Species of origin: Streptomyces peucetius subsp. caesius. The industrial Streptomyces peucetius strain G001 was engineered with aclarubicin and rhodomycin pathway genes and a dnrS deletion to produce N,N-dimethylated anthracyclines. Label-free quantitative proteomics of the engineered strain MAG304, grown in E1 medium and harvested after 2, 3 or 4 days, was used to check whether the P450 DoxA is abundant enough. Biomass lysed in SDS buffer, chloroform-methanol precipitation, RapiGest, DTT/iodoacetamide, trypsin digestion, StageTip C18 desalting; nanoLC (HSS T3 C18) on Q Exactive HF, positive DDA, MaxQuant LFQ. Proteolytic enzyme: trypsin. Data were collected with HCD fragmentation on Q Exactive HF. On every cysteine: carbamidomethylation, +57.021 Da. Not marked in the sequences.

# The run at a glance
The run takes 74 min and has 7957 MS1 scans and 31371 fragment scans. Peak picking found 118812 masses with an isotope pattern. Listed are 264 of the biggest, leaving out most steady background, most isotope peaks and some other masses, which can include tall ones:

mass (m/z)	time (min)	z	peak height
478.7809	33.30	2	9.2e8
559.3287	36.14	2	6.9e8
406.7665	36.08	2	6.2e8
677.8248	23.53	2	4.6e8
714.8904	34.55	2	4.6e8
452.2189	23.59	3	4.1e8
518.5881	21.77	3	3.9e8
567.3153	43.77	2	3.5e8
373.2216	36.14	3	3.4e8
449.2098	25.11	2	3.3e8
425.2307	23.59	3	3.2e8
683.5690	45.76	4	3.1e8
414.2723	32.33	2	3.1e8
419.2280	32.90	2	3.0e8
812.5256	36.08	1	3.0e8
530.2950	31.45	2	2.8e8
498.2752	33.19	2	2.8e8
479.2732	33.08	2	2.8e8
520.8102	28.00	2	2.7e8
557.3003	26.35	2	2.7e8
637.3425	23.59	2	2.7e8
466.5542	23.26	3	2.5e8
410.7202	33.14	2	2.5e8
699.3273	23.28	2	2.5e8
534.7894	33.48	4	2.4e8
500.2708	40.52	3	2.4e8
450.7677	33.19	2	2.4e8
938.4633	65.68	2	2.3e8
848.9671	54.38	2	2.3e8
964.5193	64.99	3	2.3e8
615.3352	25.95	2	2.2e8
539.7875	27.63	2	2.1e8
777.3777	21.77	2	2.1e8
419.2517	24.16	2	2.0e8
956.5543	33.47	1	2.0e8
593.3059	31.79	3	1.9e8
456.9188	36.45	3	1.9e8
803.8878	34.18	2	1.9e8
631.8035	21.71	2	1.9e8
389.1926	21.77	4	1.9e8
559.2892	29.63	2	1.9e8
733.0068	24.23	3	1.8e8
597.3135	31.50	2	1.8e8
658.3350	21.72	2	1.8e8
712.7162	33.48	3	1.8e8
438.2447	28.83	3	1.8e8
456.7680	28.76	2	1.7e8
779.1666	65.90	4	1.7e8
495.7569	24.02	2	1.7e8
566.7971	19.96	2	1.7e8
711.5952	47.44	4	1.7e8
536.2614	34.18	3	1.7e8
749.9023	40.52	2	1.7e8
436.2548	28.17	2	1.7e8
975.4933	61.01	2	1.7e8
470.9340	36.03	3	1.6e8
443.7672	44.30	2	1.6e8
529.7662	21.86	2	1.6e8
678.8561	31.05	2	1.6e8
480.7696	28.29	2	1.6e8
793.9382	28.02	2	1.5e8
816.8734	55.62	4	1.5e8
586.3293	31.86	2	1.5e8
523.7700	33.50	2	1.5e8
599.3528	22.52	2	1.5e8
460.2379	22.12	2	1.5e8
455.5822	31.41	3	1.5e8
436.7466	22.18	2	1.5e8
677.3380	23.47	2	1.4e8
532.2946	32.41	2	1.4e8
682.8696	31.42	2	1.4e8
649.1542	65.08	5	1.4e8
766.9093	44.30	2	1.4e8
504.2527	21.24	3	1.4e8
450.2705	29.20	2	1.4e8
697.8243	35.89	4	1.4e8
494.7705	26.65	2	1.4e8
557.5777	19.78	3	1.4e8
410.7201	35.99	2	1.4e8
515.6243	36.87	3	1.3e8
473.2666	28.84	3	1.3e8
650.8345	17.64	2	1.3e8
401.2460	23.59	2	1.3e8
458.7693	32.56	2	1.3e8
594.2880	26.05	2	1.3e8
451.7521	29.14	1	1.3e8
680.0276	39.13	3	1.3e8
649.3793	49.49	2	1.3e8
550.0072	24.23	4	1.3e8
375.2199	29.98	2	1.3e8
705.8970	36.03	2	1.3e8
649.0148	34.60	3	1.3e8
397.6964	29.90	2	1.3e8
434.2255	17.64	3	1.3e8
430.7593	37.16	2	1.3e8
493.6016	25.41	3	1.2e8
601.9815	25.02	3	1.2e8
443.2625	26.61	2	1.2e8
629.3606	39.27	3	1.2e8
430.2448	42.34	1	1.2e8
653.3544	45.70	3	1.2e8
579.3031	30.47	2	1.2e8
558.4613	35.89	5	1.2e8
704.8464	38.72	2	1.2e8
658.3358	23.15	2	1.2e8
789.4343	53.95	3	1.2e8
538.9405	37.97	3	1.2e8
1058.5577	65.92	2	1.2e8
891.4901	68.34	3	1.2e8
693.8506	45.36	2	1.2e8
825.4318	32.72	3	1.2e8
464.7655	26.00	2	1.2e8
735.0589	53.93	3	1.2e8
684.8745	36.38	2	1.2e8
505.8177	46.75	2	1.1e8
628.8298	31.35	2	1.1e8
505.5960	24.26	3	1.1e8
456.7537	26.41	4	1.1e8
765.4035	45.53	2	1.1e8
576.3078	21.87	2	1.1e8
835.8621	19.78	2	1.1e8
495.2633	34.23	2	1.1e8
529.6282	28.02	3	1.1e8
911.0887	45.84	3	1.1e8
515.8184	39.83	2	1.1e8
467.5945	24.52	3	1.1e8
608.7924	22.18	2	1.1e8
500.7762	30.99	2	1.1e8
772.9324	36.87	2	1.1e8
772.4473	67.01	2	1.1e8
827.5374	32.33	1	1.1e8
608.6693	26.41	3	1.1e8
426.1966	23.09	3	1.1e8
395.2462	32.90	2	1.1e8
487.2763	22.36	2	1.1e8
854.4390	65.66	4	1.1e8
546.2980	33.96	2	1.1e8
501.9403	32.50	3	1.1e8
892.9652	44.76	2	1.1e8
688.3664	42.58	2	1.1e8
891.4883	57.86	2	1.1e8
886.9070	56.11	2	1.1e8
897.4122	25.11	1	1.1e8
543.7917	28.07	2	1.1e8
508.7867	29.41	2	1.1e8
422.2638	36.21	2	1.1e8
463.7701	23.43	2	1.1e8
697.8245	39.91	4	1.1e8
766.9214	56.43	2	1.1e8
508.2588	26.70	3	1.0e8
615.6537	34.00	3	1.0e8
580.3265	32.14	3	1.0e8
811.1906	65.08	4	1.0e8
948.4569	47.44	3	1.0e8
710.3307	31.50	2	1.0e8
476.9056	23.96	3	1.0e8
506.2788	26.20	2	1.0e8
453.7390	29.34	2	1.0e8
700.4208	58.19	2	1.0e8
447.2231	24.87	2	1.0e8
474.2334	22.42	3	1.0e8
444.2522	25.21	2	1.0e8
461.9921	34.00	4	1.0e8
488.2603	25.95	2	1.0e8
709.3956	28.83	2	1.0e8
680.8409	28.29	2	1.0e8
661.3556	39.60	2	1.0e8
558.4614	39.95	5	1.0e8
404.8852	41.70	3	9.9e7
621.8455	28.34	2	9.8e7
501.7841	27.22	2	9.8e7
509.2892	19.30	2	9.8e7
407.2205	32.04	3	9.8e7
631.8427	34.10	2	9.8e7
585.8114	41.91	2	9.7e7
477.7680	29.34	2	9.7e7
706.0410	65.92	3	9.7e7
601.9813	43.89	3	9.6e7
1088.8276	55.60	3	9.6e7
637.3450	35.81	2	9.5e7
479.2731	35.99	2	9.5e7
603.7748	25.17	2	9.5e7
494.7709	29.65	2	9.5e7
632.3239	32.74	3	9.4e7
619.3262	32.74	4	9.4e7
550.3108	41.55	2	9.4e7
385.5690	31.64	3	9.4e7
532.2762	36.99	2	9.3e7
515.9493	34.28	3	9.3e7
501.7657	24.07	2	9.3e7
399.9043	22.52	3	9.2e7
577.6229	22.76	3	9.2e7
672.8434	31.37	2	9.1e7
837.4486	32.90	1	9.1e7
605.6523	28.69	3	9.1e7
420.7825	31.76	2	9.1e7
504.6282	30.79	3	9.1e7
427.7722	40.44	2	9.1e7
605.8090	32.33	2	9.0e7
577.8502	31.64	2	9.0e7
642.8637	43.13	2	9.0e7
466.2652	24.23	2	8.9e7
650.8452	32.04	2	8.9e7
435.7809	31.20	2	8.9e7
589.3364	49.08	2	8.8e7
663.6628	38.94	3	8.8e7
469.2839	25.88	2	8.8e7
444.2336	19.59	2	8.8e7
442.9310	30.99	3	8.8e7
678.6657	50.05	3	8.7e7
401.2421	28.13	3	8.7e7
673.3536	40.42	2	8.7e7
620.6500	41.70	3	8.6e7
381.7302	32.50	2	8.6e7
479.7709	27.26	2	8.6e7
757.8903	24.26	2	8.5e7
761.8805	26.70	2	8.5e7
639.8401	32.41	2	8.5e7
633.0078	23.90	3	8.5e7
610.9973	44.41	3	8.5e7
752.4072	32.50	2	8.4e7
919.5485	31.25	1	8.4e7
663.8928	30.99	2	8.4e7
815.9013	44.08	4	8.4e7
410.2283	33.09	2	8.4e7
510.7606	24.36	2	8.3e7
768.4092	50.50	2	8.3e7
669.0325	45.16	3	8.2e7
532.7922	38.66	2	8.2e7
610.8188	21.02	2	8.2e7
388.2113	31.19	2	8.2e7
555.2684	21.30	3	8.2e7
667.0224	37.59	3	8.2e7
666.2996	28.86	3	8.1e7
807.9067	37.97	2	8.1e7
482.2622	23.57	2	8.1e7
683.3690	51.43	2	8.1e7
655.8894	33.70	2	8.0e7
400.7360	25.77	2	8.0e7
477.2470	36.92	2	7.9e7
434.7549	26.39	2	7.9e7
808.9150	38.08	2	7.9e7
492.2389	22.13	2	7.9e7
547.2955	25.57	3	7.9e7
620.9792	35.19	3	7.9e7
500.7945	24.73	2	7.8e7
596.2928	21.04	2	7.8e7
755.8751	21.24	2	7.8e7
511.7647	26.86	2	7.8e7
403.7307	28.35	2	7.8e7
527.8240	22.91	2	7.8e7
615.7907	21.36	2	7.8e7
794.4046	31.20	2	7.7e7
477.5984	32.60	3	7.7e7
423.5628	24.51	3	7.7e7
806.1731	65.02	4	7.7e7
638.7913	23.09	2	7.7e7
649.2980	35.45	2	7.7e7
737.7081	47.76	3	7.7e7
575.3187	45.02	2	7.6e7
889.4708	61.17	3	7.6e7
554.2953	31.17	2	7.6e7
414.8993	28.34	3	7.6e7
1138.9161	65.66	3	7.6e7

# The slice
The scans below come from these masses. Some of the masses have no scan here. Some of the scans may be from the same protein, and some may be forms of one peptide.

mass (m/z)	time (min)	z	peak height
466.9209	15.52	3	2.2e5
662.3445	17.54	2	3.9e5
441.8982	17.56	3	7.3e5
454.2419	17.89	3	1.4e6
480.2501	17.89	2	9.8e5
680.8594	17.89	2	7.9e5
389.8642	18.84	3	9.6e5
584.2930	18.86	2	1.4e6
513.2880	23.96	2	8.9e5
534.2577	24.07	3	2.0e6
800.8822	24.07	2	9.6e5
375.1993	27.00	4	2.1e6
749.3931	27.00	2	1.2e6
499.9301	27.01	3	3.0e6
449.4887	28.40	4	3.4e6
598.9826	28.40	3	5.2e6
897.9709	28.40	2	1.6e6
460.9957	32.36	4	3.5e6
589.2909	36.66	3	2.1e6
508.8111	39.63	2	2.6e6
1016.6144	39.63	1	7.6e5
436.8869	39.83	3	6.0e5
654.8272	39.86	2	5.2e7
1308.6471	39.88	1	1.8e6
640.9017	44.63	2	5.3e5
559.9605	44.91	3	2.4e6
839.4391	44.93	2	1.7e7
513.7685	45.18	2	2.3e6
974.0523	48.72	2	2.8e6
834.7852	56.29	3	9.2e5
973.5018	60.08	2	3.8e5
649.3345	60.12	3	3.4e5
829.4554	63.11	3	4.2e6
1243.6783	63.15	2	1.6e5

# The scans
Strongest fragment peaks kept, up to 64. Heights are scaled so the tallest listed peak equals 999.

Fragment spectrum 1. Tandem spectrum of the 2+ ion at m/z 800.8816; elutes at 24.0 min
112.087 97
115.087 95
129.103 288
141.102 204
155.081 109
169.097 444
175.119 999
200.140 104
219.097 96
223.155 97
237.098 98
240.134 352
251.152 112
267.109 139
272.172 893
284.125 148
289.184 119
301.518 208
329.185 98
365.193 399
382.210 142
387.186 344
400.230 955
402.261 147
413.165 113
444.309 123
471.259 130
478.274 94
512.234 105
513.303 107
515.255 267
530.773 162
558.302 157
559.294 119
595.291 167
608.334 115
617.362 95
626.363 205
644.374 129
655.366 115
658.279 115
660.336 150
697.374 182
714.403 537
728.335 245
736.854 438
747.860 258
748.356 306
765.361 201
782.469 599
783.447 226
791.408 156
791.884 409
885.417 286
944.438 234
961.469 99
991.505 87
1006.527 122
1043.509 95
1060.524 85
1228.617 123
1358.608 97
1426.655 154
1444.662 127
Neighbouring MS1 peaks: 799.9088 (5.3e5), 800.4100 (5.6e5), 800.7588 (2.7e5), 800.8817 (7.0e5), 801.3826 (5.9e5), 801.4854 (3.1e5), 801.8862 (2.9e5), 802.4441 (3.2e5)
Ions assigned:
y1 +R: 175.12
y3 +AR: 402.26
y5 +EE: 660.34
y8 +TAE: 961.47
y9 +V: 1060.52
y9^2+: 530.77
y10^2+ +E: 595.29
y13^2+ +PGE: 736.85
y14^2+ +G: 765.36
b14: 1426.66
y8-17: 944.44
y9-17: 1043.51
y12-17: 1358.61
y13-17^2+: 728.34
p-18^2+: 791.88
int PGE: 284.13
int PGEE: 413.17
int PGEEV: 512.23
imm. R-17: 112.09
Peptide call: AGPGEEVTAEEEARR (confidence 0.99)

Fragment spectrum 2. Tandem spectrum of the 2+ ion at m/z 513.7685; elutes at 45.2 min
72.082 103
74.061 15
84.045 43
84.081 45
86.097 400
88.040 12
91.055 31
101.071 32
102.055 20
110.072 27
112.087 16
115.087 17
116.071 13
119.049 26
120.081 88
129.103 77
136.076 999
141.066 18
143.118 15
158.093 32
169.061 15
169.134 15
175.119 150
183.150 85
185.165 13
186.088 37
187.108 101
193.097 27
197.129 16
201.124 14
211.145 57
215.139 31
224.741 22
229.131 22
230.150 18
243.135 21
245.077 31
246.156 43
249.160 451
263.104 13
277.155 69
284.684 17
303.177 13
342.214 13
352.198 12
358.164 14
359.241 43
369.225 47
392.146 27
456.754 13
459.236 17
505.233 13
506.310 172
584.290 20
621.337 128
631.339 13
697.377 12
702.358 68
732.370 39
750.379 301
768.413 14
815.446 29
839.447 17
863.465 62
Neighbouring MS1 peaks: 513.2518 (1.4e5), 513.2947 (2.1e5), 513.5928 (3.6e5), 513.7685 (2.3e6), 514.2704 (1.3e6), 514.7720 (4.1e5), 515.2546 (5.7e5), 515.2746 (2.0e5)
Ions assigned:
y1 +R: 175.12
y2 +A: 246.16
y3 +I: 359.24
y4 +F: 506.31
y5 +D: 621.34
y6 +E: 750.38
y7 +L: 863.47
b2 +YL: 277.16
y1-17: 158.09
y2-17: 229.13
y3-17: 342.21
y6-18: 732.37
a2: 249.16
int LE-28: 215.14
int LE: 243.14
int ED: 245.08
int DF: 263.10
int LED: 358.16
int EDF: 392.15
int LEDF: 505.23
imm. E-18: 84.05
imm. L/I: 86.10
imm. D: 88.04
imm. E: 102.06
imm. R-17: 112.09
imm. F: 120.08
imm. Y: 136.08
Peptide call: YLEDFIAR (confidence 0.99)
Protein: Geranylgeranyl reductase family protein (OGH68_04190, A0ABY6I3Z7)

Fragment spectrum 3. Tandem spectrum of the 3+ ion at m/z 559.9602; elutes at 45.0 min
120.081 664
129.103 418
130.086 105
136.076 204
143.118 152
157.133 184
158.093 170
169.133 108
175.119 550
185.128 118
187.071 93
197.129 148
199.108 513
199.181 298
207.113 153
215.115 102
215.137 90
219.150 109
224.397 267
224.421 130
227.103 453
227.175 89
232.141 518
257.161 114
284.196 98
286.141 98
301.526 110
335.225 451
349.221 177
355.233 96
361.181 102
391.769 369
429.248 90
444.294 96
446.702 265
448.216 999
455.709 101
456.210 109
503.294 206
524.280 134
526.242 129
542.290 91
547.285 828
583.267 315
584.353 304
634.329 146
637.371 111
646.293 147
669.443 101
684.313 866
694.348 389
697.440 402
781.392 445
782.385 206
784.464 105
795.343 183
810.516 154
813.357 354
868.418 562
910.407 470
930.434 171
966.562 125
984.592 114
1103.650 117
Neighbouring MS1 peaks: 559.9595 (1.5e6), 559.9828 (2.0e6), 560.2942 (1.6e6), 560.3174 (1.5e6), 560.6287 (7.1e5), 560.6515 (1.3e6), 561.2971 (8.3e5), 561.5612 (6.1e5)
Ions assigned:
y1 +R: 175.12
y4 +GMY: 526.24
y5 +G: 583.27
y6 +T: 684.31
y7 +E: 813.36
y8 +P: 910.41
y8^2+: 455.71
b2 +IL: 227.18
b3 +Q: 355.23
y1-17: 158.09
y7-18: 795.34
y8-18^2+: 446.70
b7-18: 637.37
a2: 199.18
imm. Y: 136.08
y8^2+ M+1: 456.21
Peptide call: ILQGSVGIPETGGMYR (confidence 0.99)
Protein: Uncharacterized protein (OGH68_19295, A0ABY6IBS1)
Likely interfering peptide: GKRLEILSSFVSEGR, charge 3, m/z 559.98; its peaks: y2 232.14, y3 361.18, y4 448.22, y5 547.29, b5 584.35, y6 694.35, b6 697.44, b7 810.52, y8 868.42

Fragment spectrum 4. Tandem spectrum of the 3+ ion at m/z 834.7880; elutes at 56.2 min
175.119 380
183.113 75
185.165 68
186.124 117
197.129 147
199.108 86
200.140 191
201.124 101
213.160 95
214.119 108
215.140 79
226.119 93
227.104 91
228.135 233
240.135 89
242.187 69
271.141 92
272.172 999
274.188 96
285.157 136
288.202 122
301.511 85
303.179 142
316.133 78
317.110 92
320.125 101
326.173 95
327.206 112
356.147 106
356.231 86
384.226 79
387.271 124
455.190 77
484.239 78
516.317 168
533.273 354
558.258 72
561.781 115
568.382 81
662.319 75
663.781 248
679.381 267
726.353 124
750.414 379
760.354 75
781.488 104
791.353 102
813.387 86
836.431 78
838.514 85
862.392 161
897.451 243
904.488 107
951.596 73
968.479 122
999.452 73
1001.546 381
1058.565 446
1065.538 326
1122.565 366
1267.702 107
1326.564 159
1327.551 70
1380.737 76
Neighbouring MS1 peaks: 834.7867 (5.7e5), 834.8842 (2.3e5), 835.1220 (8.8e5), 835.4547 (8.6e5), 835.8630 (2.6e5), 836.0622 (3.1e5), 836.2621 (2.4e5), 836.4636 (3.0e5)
Ions assigned:
y1 +R: 175.12
y2 +L: 288.20
y3 +V: 387.27
y4 +E: 516.32
y5 +Y: 679.38
y6 +A: 750.41
y7 +M(+15.99): 897.45
y8 +A: 968.48
y9 +P: 1065.54
y9^2+: 533.27
y10 +G: 1122.57
y10^2+: 561.78
b2 +IK: 242.19
b3 +N: 356.23
b5 +IV: 568.38
b7 +NV: 781.49
b8 +G: 838.51
b9 +I: 951.60
b13: 1267.70
y8-64: 904.49
y9-64: 1001.55
y10-64: 1058.57
int GPA: 226.12
int GIG: 228.14
int NVG: 271.14
int GIGG: 285.16
int PAM(+15.99): 316.13
int GGSD: 317.11
int NVGI: 384.23
Peptide call: IKNIVNVGIGGSDLGPAM(+15.99)AYEVLR (confidence 0.99)

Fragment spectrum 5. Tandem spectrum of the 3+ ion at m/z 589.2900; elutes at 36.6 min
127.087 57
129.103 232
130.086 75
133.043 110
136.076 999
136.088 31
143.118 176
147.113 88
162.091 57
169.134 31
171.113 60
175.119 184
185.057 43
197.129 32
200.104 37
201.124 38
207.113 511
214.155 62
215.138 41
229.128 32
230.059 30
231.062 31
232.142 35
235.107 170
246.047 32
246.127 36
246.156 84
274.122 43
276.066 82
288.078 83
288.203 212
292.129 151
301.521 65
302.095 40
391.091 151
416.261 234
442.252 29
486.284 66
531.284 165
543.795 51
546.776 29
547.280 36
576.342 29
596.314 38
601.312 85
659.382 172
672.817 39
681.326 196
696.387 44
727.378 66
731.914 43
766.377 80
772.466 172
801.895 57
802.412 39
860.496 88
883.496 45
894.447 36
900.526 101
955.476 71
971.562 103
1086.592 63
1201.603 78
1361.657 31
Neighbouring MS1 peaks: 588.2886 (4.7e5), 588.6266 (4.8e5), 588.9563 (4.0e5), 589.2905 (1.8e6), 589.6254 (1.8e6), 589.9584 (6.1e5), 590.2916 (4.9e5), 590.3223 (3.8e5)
Ions assigned:
y1 +R: 175.12
y2 +A: 246.16
y4 +AV: 416.26
y5 +D: 531.28
y6 +K: 659.38
y7 +L: 772.47
y8 +Q: 900.53
y9 +A: 971.56
y9^2+: 486.28
y10 +D: 1086.59
y10^2+: 543.80
y11^2+ +D: 601.31
y12 +C: 1361.66
y12^2+: 681.33
y14^2+ +GL: 766.38
y15^2+ +A: 801.90
b2 +YA: 235.11
b3 +G: 292.13
y2-17: 229.13
y8-17: 883.50
y8-17^2+: 442.25
y12-17^2+: 672.82
b3-18: 274.12
a2: 207.11
int GL-28: 143.12
int GL: 171.11
int AQ: 200.10
int DD: 231.06
int CD: 276.07
int DDA: 302.10
int CDD: 391.09
imm. C(cam): 133.04
imm. Y: 136.08
Peptide call: YAGLCDDAQLKDAVAR (confidence 0.99)

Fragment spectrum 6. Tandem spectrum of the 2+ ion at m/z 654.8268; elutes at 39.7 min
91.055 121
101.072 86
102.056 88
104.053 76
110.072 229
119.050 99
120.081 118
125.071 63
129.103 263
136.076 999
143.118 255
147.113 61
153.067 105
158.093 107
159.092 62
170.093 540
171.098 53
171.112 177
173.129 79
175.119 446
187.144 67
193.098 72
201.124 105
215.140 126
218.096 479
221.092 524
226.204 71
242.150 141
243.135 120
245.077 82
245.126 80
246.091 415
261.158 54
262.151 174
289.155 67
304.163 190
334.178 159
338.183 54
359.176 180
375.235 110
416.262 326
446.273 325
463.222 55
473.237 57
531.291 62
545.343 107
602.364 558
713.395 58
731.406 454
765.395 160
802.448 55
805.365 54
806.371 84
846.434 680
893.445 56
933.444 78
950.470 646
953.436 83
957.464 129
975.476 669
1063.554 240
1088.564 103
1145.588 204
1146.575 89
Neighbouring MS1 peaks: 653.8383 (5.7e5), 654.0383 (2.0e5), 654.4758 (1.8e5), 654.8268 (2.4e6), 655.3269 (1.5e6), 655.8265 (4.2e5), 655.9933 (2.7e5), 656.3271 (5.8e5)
Ions assigned:
y1 +R: 175.12
y2 +S: 262.15
y3 +L: 375.24
y4 +A: 446.27
y5 +V: 545.34
y6 +G: 602.36
y7 +E: 731.41
y8 +D: 846.43
y9 +E: 975.48
y10 +L: 1088.56
y11 +G: 1145.59
b2 +YG: 221.09
b3 +L: 334.18
b4 +E: 463.22
y1-17: 158.09
y2-17: 245.13
y7-18: 713.40
y9-18: 957.46
a2: 193.10
int GL-28: 143.12
int GL: 171.11
int LS-28: 173.13
int LS: 201.12
int LE-28: 215.14
int LE: 243.14
int ED: 245.08
imm. E: 102.06
imm. Y: 136.08
Peptide call: YGLEDEGVALSR (confidence 0.99)

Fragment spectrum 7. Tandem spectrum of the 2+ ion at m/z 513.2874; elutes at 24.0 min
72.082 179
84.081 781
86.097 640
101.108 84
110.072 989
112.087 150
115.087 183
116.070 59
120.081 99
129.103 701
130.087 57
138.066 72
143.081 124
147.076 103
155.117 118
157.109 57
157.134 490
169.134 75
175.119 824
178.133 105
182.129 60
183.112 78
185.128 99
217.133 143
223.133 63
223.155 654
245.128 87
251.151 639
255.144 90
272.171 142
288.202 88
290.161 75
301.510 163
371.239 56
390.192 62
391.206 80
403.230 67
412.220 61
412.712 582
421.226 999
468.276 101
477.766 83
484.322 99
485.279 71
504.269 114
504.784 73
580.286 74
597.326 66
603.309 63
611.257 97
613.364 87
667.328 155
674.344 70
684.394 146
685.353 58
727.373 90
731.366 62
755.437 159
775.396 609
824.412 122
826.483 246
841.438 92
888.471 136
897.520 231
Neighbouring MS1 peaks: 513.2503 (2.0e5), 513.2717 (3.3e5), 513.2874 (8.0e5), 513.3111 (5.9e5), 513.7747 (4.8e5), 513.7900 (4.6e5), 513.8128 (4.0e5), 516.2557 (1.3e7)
Ions assigned:
y1 +R: 175.12
y3 +HR: 468.28
y4 +E: 597.33
y6 +PF: 841.44
y6^2+: 421.23
y7^2+ +L: 477.77
b2 +AL: 185.13
y1-18: 157.11
y4-17: 580.29
y4-18^2+: 290.16
y5-17: 727.37
y6-17: 824.41
y6-18^2+: 412.22
y6-17^2+: 412.71
a2: 157.13
int PF-28: 217.13
int PF: 245.13
int PFEHR: 667.33
imm. L/I: 86.10
imm. H: 110.07
imm. R-17: 112.09
imm. F: 120.08
Peptide call: ALPFEHRR (confidence 0.55) or none of these (confidence 0.45)
Likely interfering peptide: HLTAAELDR, charge 2, m/z 513.28; its peaks: b2 251.15, y3 403.23, y5 603.31, y6 674.34, y7 775.40

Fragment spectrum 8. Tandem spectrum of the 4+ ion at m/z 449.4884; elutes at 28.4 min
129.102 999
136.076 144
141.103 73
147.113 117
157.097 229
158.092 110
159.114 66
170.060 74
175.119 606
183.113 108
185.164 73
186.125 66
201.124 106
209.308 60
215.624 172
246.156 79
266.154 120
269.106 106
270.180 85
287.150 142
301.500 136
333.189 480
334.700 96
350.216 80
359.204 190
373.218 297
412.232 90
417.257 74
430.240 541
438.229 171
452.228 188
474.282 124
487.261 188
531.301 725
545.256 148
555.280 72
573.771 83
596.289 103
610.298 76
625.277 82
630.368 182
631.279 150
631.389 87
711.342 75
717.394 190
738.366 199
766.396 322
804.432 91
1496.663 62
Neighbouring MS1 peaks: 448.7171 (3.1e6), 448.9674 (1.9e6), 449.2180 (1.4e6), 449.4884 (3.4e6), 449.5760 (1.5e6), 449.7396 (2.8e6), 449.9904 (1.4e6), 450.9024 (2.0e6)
Ions assigned:
y1 +R: 175.12
y4 +GGK: 417.26
y5 +G: 474.28
y6 +G: 531.30
y6^2+: 266.15
y7 +V: 630.37
y8 +S: 717.39
y8^2+: 359.20
y9 +S: 804.43
b2 +GV: 157.10
b3 +I: 270.18
b7: 766.40
y1-17: 158.09
a2: 129.10
int GK: 186.13
int HM: 269.11
int IVH: 350.22
Peptide call: GVIVHMEQPSSVGGGGKR (confidence 0.99)

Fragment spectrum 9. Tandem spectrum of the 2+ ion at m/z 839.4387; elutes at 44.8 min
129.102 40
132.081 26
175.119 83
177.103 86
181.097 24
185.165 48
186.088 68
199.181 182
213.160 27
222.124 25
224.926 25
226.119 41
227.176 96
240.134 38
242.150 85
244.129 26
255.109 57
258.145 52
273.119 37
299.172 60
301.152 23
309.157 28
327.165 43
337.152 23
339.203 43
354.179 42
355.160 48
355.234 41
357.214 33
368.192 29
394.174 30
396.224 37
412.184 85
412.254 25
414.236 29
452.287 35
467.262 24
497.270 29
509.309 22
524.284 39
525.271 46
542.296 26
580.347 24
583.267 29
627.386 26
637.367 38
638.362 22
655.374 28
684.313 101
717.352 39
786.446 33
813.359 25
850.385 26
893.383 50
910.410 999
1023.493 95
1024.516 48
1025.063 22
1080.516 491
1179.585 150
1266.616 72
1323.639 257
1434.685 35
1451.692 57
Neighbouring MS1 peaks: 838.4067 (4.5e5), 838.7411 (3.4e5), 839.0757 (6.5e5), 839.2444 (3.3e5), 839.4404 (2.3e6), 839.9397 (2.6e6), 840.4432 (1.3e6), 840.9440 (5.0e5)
The same neutral mass as scan 3, at another charge and at about the same time. The peaks in common include that scan's b2, b3, y1, y5, y6, y7 and y8.
Ions assigned:
y1 +R: 175.12
y5: 583.27
y6 +T: 684.31
y7 +E: 813.36
y8 +P: 910.41
y9 +I: 1023.49
y10 +G: 1080.52
y11 +V: 1179.59
y12 +S: 1266.62
y13 +G: 1323.64
y14 +Q: 1451.69
b2 +IL: 227.18
b3 +Q: 355.23
b4 +G: 412.25
b7 +SVG: 655.37
y8-17: 893.38
y14-18^2+: 717.35
b6-18: 580.35
b7-18: 637.37
a2: 199.18
a7: 627.39
int QG: 186.09
int GSV-18: 226.12
int LQ: 242.15
int GSV: 244.13
int QGS-18: 255.11
int QGS: 273.12
int LQG: 299.17
int GSVG: 301.15
int SVGI: 357.21
Peptide call: ILQGSVGIPETGGMYR (confidence 0.99)
Protein: Uncharacterized protein (OGH68_19295, A0ABY6IBS1)

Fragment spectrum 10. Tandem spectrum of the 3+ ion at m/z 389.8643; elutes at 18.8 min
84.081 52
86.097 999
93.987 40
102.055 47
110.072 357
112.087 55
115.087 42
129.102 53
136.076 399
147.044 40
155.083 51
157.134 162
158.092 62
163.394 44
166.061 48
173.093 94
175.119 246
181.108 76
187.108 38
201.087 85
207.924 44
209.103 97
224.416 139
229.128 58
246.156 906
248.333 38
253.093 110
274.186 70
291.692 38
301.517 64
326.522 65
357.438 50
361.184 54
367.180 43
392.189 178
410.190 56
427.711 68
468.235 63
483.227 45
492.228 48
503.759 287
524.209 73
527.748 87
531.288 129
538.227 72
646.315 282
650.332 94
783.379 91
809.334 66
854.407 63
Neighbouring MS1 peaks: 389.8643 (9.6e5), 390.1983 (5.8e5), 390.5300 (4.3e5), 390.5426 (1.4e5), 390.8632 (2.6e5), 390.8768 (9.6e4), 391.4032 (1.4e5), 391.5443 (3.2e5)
Ions assigned:
y1 +R: 175.12
y2 +A: 246.16
y3 +D: 361.18
y5 +AV: 531.29
y6 +D: 646.32
y7 +H: 783.38
y7^2+: 392.19
y8 +A: 854.41
y8^2+: 427.71
y9^2+ +E: 492.23
y10^2+ +A: 527.75
y1-17: 158.09
y2-17: 229.13
y9-18^2+: 483.23
a2: 157.13
int AE-28: 173.09
int AH-28: 181.11
int AE: 201.09
int AH: 209.10
int HD: 253.09
imm. L/I: 86.10
imm. E: 102.06
imm. H: 110.07
imm. R-17: 112.09
Peptide call: IAEAHDAVDAR (confidence 0.99)
Protein: Geranylgeranyl reductase family protein (OGH68_04190, A0ABY6I3Z7)

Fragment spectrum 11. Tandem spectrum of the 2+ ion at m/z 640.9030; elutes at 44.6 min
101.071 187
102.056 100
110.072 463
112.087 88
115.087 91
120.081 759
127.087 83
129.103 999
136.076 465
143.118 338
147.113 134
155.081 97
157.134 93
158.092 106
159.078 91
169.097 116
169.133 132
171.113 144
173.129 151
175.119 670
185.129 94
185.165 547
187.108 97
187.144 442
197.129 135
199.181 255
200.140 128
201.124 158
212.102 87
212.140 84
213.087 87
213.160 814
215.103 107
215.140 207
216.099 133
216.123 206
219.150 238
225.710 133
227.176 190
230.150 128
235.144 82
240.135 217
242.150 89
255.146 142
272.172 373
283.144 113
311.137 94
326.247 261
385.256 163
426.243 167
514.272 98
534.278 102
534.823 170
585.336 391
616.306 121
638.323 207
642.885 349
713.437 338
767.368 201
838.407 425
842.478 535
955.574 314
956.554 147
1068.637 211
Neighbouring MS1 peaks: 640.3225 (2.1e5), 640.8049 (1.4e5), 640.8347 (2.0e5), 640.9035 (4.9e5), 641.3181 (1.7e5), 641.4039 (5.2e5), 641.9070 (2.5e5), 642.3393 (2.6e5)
Ions assigned:
y1 +R: 175.12
y2 +P: 272.17
y3 +L: 385.26
y5 +AE: 585.34
y6 +K: 713.44
y7 +E: 842.48
y8 +L: 955.57
y9 +L: 1068.64
y9^2+: 534.82
b2 +VL: 213.16
b3 +L: 326.25
y1-17: 158.09
y2-17: 255.15
a2: 185.17
imm. E: 102.06
imm. R-17: 112.09
Peptide call: VLLLEKAELPR (confidence 0.99)
Protein: Geranylgeranyl reductase family protein (OGH68_04190, A0ABY6I3Z7)

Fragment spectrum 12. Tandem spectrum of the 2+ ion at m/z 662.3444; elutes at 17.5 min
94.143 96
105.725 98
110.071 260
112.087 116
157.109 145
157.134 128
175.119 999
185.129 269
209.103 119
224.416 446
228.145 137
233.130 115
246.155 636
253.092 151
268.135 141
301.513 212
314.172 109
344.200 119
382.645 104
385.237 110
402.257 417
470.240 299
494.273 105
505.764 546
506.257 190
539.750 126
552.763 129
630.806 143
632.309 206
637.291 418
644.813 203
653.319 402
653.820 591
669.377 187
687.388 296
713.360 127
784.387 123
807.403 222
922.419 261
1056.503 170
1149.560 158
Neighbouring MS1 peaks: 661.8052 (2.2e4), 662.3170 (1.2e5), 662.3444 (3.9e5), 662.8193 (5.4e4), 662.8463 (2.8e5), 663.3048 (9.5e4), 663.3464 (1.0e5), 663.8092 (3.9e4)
Relative to scan 10, the neutral mass is about 156.10 Da heavier. The peaks in common include that scan's y1. Shifted by that mass, divided by the ion's charge: that scan's y2 to 402.26 (y3 here), y5 to 687.39 (y6 here), y7^2+ to 470.24 (y8^2+ here), y8^2+ to 505.76 (y9^2+ here).
Ions assigned:
y1 +R: 175.12
y3 +AR: 402.26
y6 +AVD: 687.39
y6^2+: 344.20
y8^2+ +HD: 470.24
y9^2+ +A: 505.76
b2 +IA: 185.13
b3 +E: 314.17
b6 +AHD: 637.29
b8 +AV: 807.40
b9 +D: 922.42
b11 +AR: 1149.56
y1-18: 157.11
y3-17: 385.24
y6-18: 669.38
a2: 157.13
p-17^2+: 653.82
int AH: 209.10
int AR: 228.15
int HD: 253.09
imm. H: 110.07
imm. R-17: 112.09
Peptide call: IAEAHDAVDARR (confidence 0.99)
Protein: Geranylgeranyl reductase family protein (OGH68_04190, A0ABY6I3Z7)

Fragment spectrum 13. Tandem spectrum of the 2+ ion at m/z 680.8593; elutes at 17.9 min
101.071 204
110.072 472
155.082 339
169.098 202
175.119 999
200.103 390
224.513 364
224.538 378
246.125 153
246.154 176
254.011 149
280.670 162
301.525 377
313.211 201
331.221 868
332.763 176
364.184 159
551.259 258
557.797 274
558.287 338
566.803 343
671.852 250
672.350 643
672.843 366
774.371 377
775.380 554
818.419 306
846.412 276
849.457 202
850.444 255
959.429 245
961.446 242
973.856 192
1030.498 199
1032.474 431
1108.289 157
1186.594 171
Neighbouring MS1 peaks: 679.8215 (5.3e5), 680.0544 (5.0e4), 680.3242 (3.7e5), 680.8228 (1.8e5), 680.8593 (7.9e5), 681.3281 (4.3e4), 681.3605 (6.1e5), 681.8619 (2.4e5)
Ions assigned:
y1 +R: 175.12
y2 +R: 331.22
y10^2+: 566.80
b5: 551.26
b8 +PAV: 818.42
b10 +PD: 1030.50
b11 +R: 1186.59
y2-18: 313.21
y10-18^2+: 557.80
y10-17^2+: 558.29
p-18^2+: 671.85
p-17^2+: 672.35
int GP: 155.08
int PA: 169.10
imm. Q: 101.07
imm. H: 110.07
Peptide call: VEQHGPAVPDRR (confidence 0.90)
Protein: Geranylgeranyl reductase family protein (OGH68_04190, A0ABY6I3Z7)

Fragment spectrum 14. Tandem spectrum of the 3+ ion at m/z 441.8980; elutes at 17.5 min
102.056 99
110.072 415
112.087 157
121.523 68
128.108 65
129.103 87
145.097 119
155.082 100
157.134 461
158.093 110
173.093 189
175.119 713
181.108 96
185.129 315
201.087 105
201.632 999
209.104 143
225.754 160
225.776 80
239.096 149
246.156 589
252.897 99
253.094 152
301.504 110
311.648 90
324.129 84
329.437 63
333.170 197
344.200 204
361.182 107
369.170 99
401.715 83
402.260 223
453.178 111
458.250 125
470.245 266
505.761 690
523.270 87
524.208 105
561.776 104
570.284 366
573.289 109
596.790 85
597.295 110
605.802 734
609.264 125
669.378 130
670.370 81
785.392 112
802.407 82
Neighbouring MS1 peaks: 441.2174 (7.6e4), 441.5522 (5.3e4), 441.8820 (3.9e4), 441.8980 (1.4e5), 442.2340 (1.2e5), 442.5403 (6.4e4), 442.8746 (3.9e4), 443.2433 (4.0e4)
Same neutral mass as scan 12, at another charge and at about the same time. Shared peaks include that scan's b2, y1, y3, y6^2+, y8^2+ and y9^2+.
Ions assigned:
y1 +R: 175.12
y3 +AR: 402.26
y3^2+: 201.63
y6^2+ +AVD: 344.20
y7^2+ +D: 401.72
y8^2+ +H: 470.25
y9^2+ +A: 505.76
y10^2+ +E: 570.28
y11^2+ +A: 605.80
b2 +IA: 185.13
y1-17: 158.09
y6-18: 669.38
y6-17: 670.37
y7-17: 785.39
y10-17^2+: 561.78
y11-18^2+: 596.79
y11-17^2+: 597.30
a2: 157.13
int AE-28: 173.09
int AH-28: 181.11
int AE: 201.09
int AH: 209.10
int HD: 253.09
int AHD: 324.13
int EAHD: 453.18
imm. E: 102.06
imm. H: 110.07
imm. R-17: 112.09
Peptide call: IAEAHDAVDARR (confidence 0.99)
Protein: Geranylgeranyl reductase family protein (OGH68_04190, A0ABY6I3Z7)

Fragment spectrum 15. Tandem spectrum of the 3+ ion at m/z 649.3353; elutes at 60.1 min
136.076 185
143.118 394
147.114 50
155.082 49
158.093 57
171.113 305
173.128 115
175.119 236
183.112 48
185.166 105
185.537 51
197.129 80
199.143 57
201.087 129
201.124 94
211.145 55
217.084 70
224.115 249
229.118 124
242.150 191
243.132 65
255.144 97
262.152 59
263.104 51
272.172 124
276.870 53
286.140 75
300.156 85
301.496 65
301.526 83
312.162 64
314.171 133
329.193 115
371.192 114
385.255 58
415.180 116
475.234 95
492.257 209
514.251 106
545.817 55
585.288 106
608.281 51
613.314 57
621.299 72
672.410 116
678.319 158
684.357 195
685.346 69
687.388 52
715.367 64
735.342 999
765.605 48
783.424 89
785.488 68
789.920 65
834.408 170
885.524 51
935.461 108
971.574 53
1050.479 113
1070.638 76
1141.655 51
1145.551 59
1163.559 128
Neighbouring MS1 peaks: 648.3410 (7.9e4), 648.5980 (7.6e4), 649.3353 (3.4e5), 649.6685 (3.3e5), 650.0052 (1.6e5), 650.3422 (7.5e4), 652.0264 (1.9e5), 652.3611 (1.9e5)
Ions assigned:
y1 +R: 175.12
y2 +P: 272.17
y3 +G: 329.19
y4 +Y: 492.26
y5 +E: 621.30
y6 +G: 678.32
y7 +G: 735.34
y8 +V: 834.41
y9 +T: 935.46
y10 +D: 1050.48
y11 +L: 1163.56
b2 +AV: 171.11
b3 +A: 242.15
b4 +E: 371.19
b6 +VD: 585.29
b7 +V: 684.36
b8 +V: 783.42
y1-17: 158.09
y2-17: 255.14
y4-17: 475.23
y11-18: 1145.55
a2: 143.12
int GP: 155.08
int TV-28: 173.13
int TV-18: 183.11
int VV: 199.14
int AE: 201.09
int TV: 201.12
int DT: 217.08
int EV: 229.12
int VAE: 300.16
int VDV: 314.17
int AEVD: 415.18
imm. Y: 136.08
Peptide call: AVAEVDVVLDTVGGEYGPR (confidence 0.99)

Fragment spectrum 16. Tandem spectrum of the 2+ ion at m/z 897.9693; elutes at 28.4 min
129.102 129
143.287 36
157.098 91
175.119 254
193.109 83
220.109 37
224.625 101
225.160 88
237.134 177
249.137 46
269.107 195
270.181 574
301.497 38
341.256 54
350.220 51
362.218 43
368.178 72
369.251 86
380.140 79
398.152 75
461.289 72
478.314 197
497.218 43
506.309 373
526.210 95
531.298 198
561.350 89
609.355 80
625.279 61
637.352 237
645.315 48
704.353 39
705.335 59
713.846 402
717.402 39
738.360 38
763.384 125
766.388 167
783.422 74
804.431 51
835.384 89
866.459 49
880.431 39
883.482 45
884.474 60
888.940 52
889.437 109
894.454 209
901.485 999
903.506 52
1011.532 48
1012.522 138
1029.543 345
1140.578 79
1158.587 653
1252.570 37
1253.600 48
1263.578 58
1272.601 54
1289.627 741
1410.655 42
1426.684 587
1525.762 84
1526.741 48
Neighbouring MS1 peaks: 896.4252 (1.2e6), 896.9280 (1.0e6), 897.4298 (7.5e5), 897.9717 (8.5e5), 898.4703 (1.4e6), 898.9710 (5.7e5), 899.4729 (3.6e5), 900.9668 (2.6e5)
Same neutral mass as scan 8, in a different charge state and at about the same time. The peaks in common include scan 8's b2, b3, b7, y1, y6, y8 and y9.
Ions assigned:
y1 +R: 175.12
y6: 531.30
y8 +SV: 717.40
y9 +S: 804.43
y10 +P: 901.49
y11 +Q: 1029.54
y12 +E: 1158.59
y13 +M: 1289.63
y13^2+: 645.32
y14 +H: 1426.68
y14^2+: 713.85
y15 +V: 1525.76
y15^2+: 763.38
b2 +GV: 157.10
b3 +I: 270.18
b4 +V: 369.25
b5 +H: 506.31
b6 +M: 637.35
b7 +E: 766.39
b8 +Q: 894.45
y10-18: 883.48
y11-18: 1011.53
y11-17: 1012.52
y12-18: 1140.58
y13-17: 1272.60
y14-17^2+: 705.34
b16-17^2+: 738.36
a2: 129.10
a4: 341.26
a5: 478.31
a6: 609.36
a8: 866.46
int VH: 237.13
int HM: 269.11
int IVH: 350.22
int VHM: 368.18
int HME-18: 380.14
int HME: 398.15
int VHME: 497.22
int HMEQ: 526.21
Peptide call: GVIVHMEQPSSVGGGGKR (confidence 0.99)

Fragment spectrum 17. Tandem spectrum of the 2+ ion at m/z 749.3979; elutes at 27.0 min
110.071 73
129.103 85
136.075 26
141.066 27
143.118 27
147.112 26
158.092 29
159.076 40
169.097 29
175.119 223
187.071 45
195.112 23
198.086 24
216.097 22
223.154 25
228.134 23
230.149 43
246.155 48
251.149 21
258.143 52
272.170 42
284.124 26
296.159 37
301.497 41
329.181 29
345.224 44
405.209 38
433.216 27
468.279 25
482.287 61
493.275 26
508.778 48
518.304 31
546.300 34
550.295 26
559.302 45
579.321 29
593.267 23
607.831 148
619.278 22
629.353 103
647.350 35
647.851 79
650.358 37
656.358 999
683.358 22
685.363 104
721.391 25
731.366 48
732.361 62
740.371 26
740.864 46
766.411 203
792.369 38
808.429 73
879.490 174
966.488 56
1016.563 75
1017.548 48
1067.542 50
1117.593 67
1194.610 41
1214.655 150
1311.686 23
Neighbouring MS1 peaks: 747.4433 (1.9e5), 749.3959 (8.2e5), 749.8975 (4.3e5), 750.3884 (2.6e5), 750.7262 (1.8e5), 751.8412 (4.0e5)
Ions assigned:
y1 +R: 175.12
y2 +A: 246.16
y3 +V: 345.22
y4 +H: 482.29
y5 +F: 629.35
y6 +H: 766.41
y7 +L: 879.49
y8 +H: 1016.56
y8^2+: 508.78
y9 +T: 1117.59
y9^2+: 559.30
y10 +P: 1214.66
y10^2+: 607.83
y11 +P: 1311.69
y11^2+: 656.36
b2 +GE: 187.07
b3 +P: 284.12
b6 +PTH: 619.28
b7 +L: 732.36
y1-17: 158.09
y9-18^2+: 550.30
y11-18^2+: 647.35
y11-17^2+: 647.85
a2: 159.08
p-18^2+: 740.37
p-17^2+: 740.86
int PP: 195.11
int HL-28: 223.15
int HL: 251.15
int PPT: 296.16
int PPTH: 433.22
int PPTHL: 546.30
int PPTHLH: 683.36
imm. H: 110.07
Peptide call: GEPPTHLHFHVAR (confidence 0.90)
Protein: Uncharacterized protein (OGH68_19295, A0ABY6IBS1)

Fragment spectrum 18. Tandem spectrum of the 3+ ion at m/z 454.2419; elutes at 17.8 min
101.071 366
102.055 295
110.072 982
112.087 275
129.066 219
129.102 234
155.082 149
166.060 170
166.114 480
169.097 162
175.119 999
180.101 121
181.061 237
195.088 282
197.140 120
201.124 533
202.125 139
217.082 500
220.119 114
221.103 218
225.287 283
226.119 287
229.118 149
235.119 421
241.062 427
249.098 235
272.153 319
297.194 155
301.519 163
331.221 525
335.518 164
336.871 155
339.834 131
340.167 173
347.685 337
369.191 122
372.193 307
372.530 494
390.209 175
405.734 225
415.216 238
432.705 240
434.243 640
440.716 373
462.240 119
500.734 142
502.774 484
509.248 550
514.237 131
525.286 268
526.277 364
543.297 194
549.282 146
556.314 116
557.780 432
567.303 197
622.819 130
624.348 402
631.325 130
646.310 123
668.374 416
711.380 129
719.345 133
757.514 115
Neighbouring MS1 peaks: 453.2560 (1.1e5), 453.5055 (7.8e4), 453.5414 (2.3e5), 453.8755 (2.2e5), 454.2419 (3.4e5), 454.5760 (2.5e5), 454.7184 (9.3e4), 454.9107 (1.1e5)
Ions assigned:
y1 +R: 175.12
y2 +R: 331.22
y2^2+: 166.11
y4 +PD: 543.30
y4^2+: 272.15
y7^2+ +PAV: 405.73
y8^2+ +G: 434.24
y9^2+ +H: 502.77
y9^3+: 335.52
y11^2+ +EQ: 631.33
b2 +VE: 229.12
b7: 719.35
y4-18: 525.29
y4-17: 526.28
a2: 201.12
int GPA: 226.12
int PDR: 369.19
imm. Q: 101.07
imm. E: 102.06
imm. H: 110.07
imm. R-17: 112.09
a2 M+1: 202.13
Peptide call: VEQHGPAVPDRR (confidence 0.99)
Protein: Geranylgeranyl reductase family protein (OGH68_04190, A0ABY6I3Z7)

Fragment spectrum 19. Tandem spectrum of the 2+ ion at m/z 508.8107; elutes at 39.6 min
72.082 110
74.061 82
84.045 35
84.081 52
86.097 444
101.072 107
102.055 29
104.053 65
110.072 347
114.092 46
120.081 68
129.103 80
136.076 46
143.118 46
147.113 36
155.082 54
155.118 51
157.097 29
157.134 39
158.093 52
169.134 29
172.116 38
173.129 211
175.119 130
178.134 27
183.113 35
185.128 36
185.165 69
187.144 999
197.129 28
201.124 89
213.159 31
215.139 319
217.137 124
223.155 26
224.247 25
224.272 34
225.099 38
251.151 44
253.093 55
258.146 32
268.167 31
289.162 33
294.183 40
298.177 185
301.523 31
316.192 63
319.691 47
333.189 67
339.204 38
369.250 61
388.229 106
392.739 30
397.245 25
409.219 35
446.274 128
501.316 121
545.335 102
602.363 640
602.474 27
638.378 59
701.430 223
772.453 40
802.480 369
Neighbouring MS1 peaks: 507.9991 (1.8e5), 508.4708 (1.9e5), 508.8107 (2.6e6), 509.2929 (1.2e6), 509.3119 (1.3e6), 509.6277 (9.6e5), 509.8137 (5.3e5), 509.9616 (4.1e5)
Ions assigned:
y1 +R: 175.12
y3 +SA: 333.19
y4 +I: 446.27
y6 +GV: 602.36
y7 +V: 701.43
y8 +T: 802.48
b2 +TL: 215.14
y1-17: 158.09
y8-18^2+: 392.74
b2-18: 197.13
b3-18: 298.18
b4-18: 397.25
a1: 74.06
a2: 187.14
int VG-28: 129.10
int VG: 157.10
int TV-28: 173.13
int TV-18: 183.11
int VI-28: 185.17
int TV: 201.12
int VI: 213.16
int TVG: 258.15
int VGVI: 369.25
imm. V: 72.08
imm. L/I: 86.10
Peptide call: TLTVGVISAR (confidence 0.99)
Protein: Geranylgeranyl reductase family protein (OGH68_04190, A0ABY6I3Z7)

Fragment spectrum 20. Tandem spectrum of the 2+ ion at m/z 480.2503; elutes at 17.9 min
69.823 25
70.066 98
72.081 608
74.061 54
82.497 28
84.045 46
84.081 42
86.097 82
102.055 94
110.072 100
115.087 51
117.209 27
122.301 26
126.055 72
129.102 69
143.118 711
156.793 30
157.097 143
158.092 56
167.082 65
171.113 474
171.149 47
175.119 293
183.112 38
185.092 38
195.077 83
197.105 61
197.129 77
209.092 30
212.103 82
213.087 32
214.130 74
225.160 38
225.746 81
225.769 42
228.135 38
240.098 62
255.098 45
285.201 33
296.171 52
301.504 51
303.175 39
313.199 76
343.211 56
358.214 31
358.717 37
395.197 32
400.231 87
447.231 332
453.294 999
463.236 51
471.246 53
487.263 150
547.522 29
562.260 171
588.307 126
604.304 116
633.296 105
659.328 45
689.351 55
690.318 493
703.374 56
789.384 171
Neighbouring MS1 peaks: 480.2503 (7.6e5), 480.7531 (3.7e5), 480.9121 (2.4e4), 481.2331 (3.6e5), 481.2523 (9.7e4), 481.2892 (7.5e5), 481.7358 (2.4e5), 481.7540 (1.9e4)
Ions assigned:
y1 +R: 175.12
y3 +AG: 303.18
y5 +GS: 447.23
y6 +D: 562.26
y7 +A: 633.30
y8 +G: 690.32
y9 +V: 789.38
y9^2+: 395.20
b2 +AV: 171.11
y1-17: 158.09
y2-18: 214.13
a2: 143.12
p-18^2+: 471.25
int VG-28: 129.10
int VG: 157.10
int VGA: 228.14
imm. V: 72.08
Peptide call: AVVGADGSAGR (confidence 0.99)
Protein: Geranylgeranyl reductase family protein (OGH68_04190, A0ABY6I3Z7)

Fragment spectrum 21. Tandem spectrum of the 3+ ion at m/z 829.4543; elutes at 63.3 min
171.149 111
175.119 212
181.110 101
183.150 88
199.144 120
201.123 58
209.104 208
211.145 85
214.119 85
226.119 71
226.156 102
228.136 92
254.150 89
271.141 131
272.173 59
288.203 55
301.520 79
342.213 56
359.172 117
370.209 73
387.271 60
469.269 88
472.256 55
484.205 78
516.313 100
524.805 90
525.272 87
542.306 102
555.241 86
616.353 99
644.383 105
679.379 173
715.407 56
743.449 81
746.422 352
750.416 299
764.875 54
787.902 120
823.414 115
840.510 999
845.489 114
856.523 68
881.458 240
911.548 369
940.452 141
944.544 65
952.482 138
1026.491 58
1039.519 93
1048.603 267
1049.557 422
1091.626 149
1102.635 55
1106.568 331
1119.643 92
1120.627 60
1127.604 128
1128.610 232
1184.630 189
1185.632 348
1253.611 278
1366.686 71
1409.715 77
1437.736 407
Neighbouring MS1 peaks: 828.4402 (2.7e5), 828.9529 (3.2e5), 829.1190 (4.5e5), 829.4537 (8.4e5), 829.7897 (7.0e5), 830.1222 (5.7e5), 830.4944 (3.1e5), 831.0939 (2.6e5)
Against scan 4, the neutral mass is about 16.00 Da lighter. Recurring here: that scan's y1, y2, y3, y4, y5 and y6. Moved by the same mass, divided by the ion's charge: scan 4's y7 to 881.46, y8 to 952.48, y9 to 1049.56, y9^2+ to 525.27, y10 to 1106.57.
Ions assigned:
y1 +R: 175.12
y2 +L: 288.20
y3 +V: 387.27
y4 +E: 516.31
y5 +Y: 679.38
y6 +A: 750.42
y7 +M: 881.46
y8 +A: 952.48
y9 +P: 1049.56
y9^2+: 525.27
y10 +G: 1106.57
b4-18^2+: 226.16
int GPA: 226.12
int NVG: 271.14
int VNVG: 370.21
Peptide call: IKNIVNVGIGGSDLGPAMAYEVLR (confidence 0.90)
Likely interfering peptide: GAVSARPGEDVVDLAHAPVWGLLR, charge 3, m/z 829.12; its peaks: b3 228.14, b6 542.31, y7 840.51, y8 911.55, b10 940.45, b11 1039.52, y9 1048.60, y10 1119.64, b13 1253.61, b15 1437.74

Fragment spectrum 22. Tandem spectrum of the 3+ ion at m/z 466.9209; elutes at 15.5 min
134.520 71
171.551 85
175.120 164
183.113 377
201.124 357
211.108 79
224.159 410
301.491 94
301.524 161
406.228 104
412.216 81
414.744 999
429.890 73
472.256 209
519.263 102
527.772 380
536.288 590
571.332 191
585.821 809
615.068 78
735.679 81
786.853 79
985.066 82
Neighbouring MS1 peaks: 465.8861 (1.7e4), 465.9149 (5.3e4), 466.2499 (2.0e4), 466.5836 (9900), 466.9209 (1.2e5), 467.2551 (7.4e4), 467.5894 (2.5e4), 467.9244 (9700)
Ions assigned: no ion series assigned
Peptide call: not identified

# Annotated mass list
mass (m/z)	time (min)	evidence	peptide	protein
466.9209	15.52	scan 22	unknown	-
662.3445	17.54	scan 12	IAEAHDAVDARR	Geranylgeranyl reductase family protein (A0ABY6I3Z7)
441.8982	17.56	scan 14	IAEAHDAVDARR	Geranylgeranyl reductase family protein (A0ABY6I3Z7)
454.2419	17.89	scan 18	VEQHGPAVPDRR	Geranylgeranyl reductase family protein (A0ABY6I3Z7)
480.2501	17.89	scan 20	AVVGADGSAGR	Geranylgeranyl reductase family protein (A0ABY6I3Z7)
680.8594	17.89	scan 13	VEQHGPAVPDRR	Geranylgeranyl reductase family protein (A0ABY6I3Z7)
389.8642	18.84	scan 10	IAEAHDAVDAR	Geranylgeranyl reductase family protein (A0ABY6I3Z7)
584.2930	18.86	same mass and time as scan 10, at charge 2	IAEAHDAVDAR	Geranylgeranyl reductase family protein (A0ABY6I3Z7)
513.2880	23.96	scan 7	ALPFEHRR (uncertain)	-
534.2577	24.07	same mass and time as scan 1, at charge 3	AGPGEEVTAEEEARR	-
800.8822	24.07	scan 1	AGPGEEVTAEEEARR	-
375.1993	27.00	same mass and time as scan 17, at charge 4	GEPPTHLHFHVAR	Uncharacterized protein (A0ABY6IBS1)
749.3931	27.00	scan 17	GEPPTHLHFHVAR	Uncharacterized protein (A0ABY6IBS1)
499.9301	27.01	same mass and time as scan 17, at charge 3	GEPPTHLHFHVAR	Uncharacterized protein (A0ABY6IBS1)
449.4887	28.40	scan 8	GVIVHMEQPSSVGGGGKR	-
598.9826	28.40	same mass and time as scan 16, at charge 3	GVIVHMEQPSSVGGGGKR	-
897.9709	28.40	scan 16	GVIVHMEQPSSVGGGGKR	-
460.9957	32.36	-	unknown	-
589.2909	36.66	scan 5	YAGLCDDAQLKDAVAR	-
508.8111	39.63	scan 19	TLTVGVISAR	Geranylgeranyl reductase family protein (A0ABY6I3Z7)
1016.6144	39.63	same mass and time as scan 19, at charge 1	TLTVGVISAR	Geranylgeranyl reductase family protein (A0ABY6I3Z7)
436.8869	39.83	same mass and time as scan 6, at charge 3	YGLEDEGVALSR	-
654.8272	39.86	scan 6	YGLEDEGVALSR	-
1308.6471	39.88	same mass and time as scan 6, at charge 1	YGLEDEGVALSR	-
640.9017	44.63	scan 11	VLLLEKAELPR	Geranylgeranyl reductase family protein (A0ABY6I3Z7)
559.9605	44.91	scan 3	ILQGSVGIPETGGMYR	Uncharacterized protein (A0ABY6IBS1)
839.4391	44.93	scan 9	ILQGSVGIPETGGMYR	Uncharacterized protein (A0ABY6IBS1)
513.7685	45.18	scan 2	YLEDFIAR	Geranylgeranyl reductase family protein (A0ABY6I3Z7)
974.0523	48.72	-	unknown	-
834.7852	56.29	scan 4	IKNIVNVGIGGSDLGPAM(+15.99)AYEVLR	-
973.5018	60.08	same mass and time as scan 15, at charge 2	AVAEVDVVLDTVGGEYGPR	-
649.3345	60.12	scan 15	AVAEVDVVLDTVGGEYGPR	-
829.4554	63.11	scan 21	IKNIVNVGIGGSDLGPAMAYEVLR	-
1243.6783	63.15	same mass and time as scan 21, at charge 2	IKNIVNVGIGGSDLGPAMAYEVLR	-

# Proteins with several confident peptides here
- Scans 2, 10, 11, 12, 13, 14, 18, 19 and 20: 7 peptides of Geranylgeranyl reductase family protein (OGH68_04190, A0ABY6I3Z7). These scans cover residues 46-56, 138-149, 165-175, 229-238, 247-254 and 319-330 of its 414 residues.
- Scans 3, 9 and 17: 2 peptides of Uncharacterized protein (OGH68_19295, A0ABY6IBS1). These scans cover residues 77-105 of its 124 residues.